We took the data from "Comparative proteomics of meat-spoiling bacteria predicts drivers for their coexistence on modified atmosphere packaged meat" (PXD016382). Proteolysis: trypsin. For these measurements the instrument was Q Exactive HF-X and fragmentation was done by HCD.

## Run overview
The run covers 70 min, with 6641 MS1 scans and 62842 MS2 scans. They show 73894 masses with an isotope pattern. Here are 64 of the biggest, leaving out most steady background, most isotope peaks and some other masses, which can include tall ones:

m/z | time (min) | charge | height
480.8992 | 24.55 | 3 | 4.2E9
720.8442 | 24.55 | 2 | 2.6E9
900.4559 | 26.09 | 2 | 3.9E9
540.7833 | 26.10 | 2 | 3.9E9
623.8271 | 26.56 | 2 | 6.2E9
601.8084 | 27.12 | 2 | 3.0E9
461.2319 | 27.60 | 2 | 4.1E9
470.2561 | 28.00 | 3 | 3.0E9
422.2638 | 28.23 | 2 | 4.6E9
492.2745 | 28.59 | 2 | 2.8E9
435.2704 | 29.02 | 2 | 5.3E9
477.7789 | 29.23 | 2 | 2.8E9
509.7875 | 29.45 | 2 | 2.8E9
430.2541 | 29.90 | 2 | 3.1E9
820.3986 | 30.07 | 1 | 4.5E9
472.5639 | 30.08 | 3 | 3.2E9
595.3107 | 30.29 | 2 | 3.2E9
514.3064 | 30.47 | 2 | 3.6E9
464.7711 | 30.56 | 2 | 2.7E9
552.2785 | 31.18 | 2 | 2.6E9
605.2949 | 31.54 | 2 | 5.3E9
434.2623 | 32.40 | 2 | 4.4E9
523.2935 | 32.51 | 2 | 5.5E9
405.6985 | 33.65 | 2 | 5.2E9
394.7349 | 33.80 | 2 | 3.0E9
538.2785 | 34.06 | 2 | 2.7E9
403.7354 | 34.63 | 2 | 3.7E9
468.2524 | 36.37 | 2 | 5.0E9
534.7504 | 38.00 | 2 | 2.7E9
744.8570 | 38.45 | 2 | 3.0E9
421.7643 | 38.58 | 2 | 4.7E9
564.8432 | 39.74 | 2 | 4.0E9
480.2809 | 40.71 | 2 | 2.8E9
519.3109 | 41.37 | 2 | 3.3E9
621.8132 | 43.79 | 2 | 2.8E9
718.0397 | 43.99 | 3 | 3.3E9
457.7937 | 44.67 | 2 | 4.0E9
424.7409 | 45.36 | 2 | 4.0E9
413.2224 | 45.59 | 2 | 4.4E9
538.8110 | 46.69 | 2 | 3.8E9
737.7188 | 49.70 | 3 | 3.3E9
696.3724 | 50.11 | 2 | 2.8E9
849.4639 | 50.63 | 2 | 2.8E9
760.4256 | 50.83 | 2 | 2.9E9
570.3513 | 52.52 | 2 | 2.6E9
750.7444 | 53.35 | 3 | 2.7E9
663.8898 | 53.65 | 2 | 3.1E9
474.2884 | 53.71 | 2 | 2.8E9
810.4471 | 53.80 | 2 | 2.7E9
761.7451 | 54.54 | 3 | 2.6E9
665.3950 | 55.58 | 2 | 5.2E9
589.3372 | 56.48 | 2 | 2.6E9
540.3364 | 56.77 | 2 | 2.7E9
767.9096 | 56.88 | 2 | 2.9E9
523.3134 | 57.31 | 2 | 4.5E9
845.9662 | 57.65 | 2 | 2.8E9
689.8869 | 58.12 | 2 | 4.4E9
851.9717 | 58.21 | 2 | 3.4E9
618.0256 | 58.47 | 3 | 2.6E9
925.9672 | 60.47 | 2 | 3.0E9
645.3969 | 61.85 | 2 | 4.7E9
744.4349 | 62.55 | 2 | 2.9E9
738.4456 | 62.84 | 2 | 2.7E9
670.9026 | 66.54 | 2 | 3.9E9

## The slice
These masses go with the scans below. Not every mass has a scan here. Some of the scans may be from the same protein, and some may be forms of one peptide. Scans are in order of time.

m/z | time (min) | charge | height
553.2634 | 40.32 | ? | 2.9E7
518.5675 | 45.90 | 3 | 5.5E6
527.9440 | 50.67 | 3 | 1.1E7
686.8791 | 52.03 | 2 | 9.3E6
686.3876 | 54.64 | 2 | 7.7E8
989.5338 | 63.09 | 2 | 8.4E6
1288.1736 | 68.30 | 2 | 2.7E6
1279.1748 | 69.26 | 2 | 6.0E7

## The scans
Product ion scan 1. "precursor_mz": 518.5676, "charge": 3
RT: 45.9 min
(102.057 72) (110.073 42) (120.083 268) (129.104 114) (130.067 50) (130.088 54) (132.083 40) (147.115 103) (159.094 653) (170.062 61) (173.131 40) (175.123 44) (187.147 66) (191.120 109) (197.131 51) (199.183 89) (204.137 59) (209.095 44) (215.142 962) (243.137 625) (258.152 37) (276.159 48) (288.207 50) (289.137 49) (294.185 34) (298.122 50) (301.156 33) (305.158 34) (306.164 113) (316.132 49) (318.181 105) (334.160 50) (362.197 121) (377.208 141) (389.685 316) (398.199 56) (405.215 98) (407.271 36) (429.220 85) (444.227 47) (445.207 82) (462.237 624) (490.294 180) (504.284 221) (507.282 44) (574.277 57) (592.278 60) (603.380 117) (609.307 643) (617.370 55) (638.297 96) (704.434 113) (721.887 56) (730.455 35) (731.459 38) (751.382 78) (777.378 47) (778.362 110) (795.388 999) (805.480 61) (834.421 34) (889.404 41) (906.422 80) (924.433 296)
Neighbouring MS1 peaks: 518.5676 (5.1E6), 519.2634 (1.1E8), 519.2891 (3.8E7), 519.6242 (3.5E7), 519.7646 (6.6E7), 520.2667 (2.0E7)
Likeliest peptide: unidentified

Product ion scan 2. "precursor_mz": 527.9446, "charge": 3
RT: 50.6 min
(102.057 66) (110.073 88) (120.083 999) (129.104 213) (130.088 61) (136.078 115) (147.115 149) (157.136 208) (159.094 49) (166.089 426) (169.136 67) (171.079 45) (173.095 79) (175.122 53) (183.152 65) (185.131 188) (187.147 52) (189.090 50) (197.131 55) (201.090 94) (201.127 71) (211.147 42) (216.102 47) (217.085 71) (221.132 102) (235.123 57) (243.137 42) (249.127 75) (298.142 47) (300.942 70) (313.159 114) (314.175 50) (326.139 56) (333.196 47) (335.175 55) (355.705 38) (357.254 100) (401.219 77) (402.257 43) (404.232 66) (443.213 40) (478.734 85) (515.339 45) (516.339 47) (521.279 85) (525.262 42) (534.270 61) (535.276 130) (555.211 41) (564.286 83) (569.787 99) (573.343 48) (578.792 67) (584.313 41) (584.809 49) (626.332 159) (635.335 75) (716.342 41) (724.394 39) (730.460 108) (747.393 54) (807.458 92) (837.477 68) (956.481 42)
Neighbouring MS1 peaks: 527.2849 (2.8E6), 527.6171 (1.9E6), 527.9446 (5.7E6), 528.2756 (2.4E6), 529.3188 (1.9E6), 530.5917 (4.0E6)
Likeliest peptide: IAETEKYPHVTFF [almost certain, 99%]
From: 2,3-bisphosphoglycerate-independent phosphoglycerate mutase (gpmI, A0AAW9K1F3)
Peak assignments:
y1: 166.089
y2: 313.159
y6: 747.393
b2: 185.131
b3: 314.175
b9^2: 535.276
b10^2: 584.809
b11^2: 635.335
b11-H2O^2: 626.332
a2: 157.136
AE-CO internal: 173.095
AE internal: 201.090
VT internal: 201.127
TF-CO internal: 221.132
PH internal: 235.123
TF internal: 249.127
imm(E): 102.057
imm(H): 110.073
imm(F): 120.083
imm(Y): 136.078

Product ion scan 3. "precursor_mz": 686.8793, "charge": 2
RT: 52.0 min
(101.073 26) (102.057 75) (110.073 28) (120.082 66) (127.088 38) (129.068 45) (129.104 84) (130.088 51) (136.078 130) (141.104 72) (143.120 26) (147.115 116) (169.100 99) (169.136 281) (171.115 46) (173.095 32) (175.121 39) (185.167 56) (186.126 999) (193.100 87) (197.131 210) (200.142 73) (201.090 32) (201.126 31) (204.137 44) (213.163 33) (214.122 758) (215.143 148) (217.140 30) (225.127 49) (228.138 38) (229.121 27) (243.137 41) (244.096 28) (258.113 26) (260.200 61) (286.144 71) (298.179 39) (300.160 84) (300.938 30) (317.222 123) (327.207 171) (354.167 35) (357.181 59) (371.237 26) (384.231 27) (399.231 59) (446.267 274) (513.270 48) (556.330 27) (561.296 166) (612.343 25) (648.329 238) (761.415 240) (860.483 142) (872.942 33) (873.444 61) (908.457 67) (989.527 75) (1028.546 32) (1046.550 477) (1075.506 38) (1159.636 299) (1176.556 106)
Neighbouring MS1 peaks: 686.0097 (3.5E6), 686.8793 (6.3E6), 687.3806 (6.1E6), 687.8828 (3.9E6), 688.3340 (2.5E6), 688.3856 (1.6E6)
Likeliest peptide: NVIGEVLSN[Deamidated]EGLK [almost certain, 99%]
From: 2,3-bisphosphoglycerate-independent phosphoglycerate mutase (gpmI, A0AAW9K1F3)
Peak assignments:
y1: 147.115
y2: 260.200
y3: 317.222
y4: 446.267
y5: 561.296
y6: 648.329
y7: 761.415
y8: 860.483
y9: 989.527
y10: 1046.550
y11: 1159.636
b2: 214.122
b3: 327.207
b4: 384.231
b5: 513.270
b6: 612.343
y1-H2O: 129.104
y1-NH3: 130.088
y10-H2O: 1028.546
a2: 186.126
IG-CO internal: 143.120
IG internal: 171.115
VI-CO internal: 185.167
LS internal: 201.126
VI internal: 213.163
EV internal: 229.121
GEV internal: 286.144
IGE internal: 300.160
VIGE internal: 399.231
imm(E): 102.057

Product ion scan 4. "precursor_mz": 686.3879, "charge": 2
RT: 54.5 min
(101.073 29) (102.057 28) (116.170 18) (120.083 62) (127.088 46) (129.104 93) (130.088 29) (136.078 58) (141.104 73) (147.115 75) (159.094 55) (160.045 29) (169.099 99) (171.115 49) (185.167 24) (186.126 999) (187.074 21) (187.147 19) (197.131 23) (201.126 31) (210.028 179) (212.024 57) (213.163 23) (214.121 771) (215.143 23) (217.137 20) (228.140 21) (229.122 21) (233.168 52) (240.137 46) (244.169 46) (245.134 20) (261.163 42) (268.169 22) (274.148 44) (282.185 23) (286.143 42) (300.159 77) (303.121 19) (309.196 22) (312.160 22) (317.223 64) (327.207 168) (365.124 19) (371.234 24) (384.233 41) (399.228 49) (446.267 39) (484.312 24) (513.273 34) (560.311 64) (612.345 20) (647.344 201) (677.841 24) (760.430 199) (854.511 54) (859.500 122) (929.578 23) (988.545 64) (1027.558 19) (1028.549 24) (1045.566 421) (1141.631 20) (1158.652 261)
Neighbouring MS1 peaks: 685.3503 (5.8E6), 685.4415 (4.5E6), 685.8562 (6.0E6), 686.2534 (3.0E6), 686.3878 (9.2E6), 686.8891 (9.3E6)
Compared with scan 3, the neutral mass is about 0.98 Da lighter. Shared peaks include that scan's b2, b3, b4, b5, b6, y1, y3 and y4. Moved by the same mass: scan 3's y5 to 560.311, y6 to 647.344, y7 to 760.430, y8 to 859.500, y9 to 988.545.
Likeliest peptide: NVIGEVLSNEGLK [almost certain, 99%]
From: 2,3-bisphosphoglycerate-independent phosphoglycerate mutase (gpmI, A0AAW9K1F3)
Peak assignments:
y1: 147.115
y3: 317.223
y4: 446.267
y5: 560.311
y6: 647.344
y7: 760.430
y8: 859.500
y9: 988.545
y10: 1045.566
y11: 1158.652
b2: 214.121
b3: 327.207
b4: 384.233
b5: 513.273
b6: 612.345
y1-H2O: 129.104
y1-NH3: 130.088
y10-H2O: 1027.558
y11-NH3: 1141.631
b3-H2O: 309.196
a2: 186.126
IG internal: 171.115
VI-CO internal: 185.167
GE internal: 187.074
LS internal: 201.126
VI internal: 213.163
EV internal: 229.122
GEV internal: 286.143
IGE internal: 300.159
VIGE internal: 399.228
imm(E): 102.057

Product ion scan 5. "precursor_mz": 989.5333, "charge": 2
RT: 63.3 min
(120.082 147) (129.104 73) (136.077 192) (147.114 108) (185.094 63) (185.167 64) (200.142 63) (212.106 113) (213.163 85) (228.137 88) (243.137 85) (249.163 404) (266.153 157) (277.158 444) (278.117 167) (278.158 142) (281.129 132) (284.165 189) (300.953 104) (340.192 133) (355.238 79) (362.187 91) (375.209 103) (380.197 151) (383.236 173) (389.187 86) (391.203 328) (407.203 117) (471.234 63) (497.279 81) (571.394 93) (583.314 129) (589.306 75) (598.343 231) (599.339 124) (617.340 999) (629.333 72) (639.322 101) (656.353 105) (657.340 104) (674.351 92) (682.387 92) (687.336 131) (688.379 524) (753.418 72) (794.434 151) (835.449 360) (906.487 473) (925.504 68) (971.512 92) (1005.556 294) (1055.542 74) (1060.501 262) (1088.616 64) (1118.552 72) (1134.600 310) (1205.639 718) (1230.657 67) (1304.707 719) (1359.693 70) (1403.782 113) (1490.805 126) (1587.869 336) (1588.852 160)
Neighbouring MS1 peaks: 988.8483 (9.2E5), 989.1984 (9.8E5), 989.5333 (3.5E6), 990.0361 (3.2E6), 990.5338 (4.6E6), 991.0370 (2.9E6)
Likeliest peptide: LYNPSVVAEVAFAPIEMK [almost certain, 99%]
From: 2,3-bisphosphoglycerate-independent phosphoglycerate mutase (gpmI, A0AAW9K1F3)
Peak assignments:
y1: 147.114
y2: 278.158
y3: 407.203
y5: 617.340
y6: 688.379
y7: 835.449
y8: 906.487
y9: 1005.556
y10: 1134.600
y11: 1205.639
y12: 1304.707
y13: 1403.782
y14: 1490.805
y15: 1587.869
y15^2: 794.434
b2: 277.158
b3: 391.203
y1-H2O: 129.104
y3-H2O: 389.187
b4-NH3: 471.234
b6-H2O: 656.353
a2: 249.163
PS internal: 185.094
NP internal: 212.106
IE internal: 243.137
PSV-H2O internal: 266.153
YN internal: 278.117
PSV internal: 284.165
PIE internal: 340.192
PSVV internal: 383.236
PSVVAE internal: 583.314
imm(F): 120.082
imm(Y): 136.077

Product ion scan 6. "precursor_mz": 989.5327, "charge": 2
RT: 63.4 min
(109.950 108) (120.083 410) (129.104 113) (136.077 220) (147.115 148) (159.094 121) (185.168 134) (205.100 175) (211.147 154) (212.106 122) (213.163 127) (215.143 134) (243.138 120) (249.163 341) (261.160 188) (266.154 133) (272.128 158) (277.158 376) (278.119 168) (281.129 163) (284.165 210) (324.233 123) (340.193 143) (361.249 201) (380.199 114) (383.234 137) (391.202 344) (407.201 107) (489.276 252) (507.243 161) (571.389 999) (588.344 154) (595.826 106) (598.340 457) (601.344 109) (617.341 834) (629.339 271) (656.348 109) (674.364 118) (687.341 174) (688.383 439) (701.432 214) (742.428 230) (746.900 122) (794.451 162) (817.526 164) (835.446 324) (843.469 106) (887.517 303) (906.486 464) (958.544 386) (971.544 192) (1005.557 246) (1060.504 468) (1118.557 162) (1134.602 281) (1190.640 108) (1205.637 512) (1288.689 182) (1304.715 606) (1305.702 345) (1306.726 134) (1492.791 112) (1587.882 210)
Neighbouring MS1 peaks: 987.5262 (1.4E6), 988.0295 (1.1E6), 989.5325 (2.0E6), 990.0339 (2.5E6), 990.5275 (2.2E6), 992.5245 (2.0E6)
Same precursor as scan 5 and at about the same time. Recurring here: scan 5's y5, y6, y7, y8, y9, y10, y11 and y12.
Likeliest peptide: LYNPSVVAEVAFAPIEMK [almost certain, 99%]
From: 2,3-bisphosphoglycerate-independent phosphoglycerate mutase (gpmI, A0AAW9K1F3)
Peak assignments:
y1: 147.115
y3: 407.201
y5: 617.341
y6: 688.383
y7: 835.446
y8: 906.486
y9: 1005.557
y10: 1134.602
y11: 1205.637
y12: 1304.715
b2: 277.158
b3: 391.202
b6: 674.364
y1-H2O: 129.104
b6-H2O: 656.348
a2: 249.163
PSV-H2O internal: 266.154
PSV internal: 284.165
PIE internal: 340.193
PSVV internal: 383.234
imm(F): 120.083
imm(Y): 136.077

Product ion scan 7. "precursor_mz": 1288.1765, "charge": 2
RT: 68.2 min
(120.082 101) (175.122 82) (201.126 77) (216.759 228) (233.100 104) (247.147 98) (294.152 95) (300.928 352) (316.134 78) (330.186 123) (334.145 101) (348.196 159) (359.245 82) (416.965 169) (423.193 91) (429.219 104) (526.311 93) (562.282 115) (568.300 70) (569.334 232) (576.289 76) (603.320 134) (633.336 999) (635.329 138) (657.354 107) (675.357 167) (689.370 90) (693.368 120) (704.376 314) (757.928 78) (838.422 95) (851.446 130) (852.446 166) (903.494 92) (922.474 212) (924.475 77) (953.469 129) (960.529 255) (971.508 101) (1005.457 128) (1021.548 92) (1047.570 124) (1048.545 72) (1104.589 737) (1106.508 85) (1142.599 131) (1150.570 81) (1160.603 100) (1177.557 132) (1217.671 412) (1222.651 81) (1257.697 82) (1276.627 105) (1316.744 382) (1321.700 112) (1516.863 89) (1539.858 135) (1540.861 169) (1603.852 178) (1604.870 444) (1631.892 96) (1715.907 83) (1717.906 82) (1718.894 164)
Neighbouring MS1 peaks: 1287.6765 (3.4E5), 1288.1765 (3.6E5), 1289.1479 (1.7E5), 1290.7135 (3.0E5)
Likeliest peptide: FVTMTLYNPSVVAEVAFAPIEM[Oxidation]K at M+2 [highly likely, 90%] or FVTMTLYN[Deamidated]PSVVAEVAFAPIEM[Oxidation]K at M+1 [less likely, 5%]
From: 2,3-bisphosphoglycerate-independent phosphoglycerate mutase (gpmI, A0AAW9K1F3)
Peak assignments for the leading candidate:
y2: 294.152
y3: 423.193
y5: 633.336
y6: 704.376
y7: 851.446
y8: 922.474
y9: 1021.548
y10: 1150.570
y15: 1603.852
y16: 1717.906
b2: 247.147
b3: 348.196
b6: 693.368
y5-CH4SO: 569.334
y15-CH4SO: 1539.858
y20-H2O^2: 1104.589
b3-H2O: 330.186
b5-H2O: 562.282
b6-H2O: 675.357
b7-H2O: 838.422
b8-NH3: 953.469
TMT-H2O internal: 316.134
TMT internal: 334.145
imm(F): 120.082
y7+i: 852.446
y15-CH4SO+i: 1540.861

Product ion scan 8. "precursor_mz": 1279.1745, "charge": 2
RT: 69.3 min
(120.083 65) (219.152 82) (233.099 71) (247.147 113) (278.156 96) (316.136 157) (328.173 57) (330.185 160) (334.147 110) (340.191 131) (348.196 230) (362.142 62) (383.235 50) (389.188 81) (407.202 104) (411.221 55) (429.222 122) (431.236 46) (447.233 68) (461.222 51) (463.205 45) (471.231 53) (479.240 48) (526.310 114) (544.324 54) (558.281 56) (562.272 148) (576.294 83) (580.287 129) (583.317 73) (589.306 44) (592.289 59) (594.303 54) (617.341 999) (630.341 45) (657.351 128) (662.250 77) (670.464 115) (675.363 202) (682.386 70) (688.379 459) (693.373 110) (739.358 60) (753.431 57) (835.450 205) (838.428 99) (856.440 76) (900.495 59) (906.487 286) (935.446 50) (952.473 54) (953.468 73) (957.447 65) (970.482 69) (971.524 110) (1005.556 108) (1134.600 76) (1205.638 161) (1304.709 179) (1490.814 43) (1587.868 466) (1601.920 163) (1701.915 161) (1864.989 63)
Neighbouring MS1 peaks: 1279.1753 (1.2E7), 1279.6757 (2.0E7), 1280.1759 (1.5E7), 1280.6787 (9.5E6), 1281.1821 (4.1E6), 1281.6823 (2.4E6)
Relative to scan 5, this peptide measures about 579.28 Da heavier. Shared peaks include that scan's y7, y8, y9, y10, y11, y12, y14 and y15. Moved by the same mass: scan 5's b2 to 856.440 (b7 here), b3 to 970.482 (b8 here).
Likeliest peptide: FVTMTLYNPSVVAEVAFAPIEMK [almost certain, 99%]
From: 2,3-bisphosphoglycerate-independent phosphoglycerate mutase (gpmI, A0AAW9K1F3)
Peak assignments:
y2: 278.156
y3: 407.202
y5: 617.341
y6: 688.379
y7: 835.450
y8: 906.487
y9: 1005.556
y10: 1134.600
y11: 1205.638
y12: 1304.709
y14: 1490.814
y15: 1587.868
y16: 1701.915
y17: 1864.989
b2: 247.147
b3: 348.196
b4: 479.240
b5: 580.287
b6: 693.373
b7: 856.440
b8: 970.482
y3-H2O: 389.188
b3-H2O: 330.185
b5-H2O: 562.272
b6-H2O: 675.363
b7-H2O: 838.428
b8-H2O: 952.473
a2: 219.152
TM internal: 233.099
TMT-H2O internal: 316.136
TMT internal: 334.147
PIE internal: 340.191
PSVV internal: 383.235
TMTL internal: 447.233
PIEM internal: 471.231
PSVVAE internal: 583.317
imm(F): 120.083

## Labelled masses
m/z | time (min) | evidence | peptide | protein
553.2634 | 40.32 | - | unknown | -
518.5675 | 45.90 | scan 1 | unknown | -
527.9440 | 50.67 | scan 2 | IAETEKYPHVTFF | gpmI
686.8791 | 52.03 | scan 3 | NVIGEVLSN[Deamidated]EGLK | gpmI
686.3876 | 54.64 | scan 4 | NVIGEVLSNEGLK | gpmI
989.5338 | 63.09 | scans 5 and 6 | LYNPSVVAEVAFAPIEMK | gpmI
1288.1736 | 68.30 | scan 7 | FVTMTLYNPSVVAEVAFAPIEM[Oxidation]K at M+2 | gpmI
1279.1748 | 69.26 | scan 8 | FVTMTLYNPSVVAEVAFAPIEMK | gpmI

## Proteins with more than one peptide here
- Scans 2, 3, 4, 5, 6, 7 and 8: 4 peptides of 2,3-bisphosphoglycerate-independent phosphoglycerate mutase (gpmI, A0AAW9K1F3). These scans cover residues 290-325 and 329-341 of its 509 residues.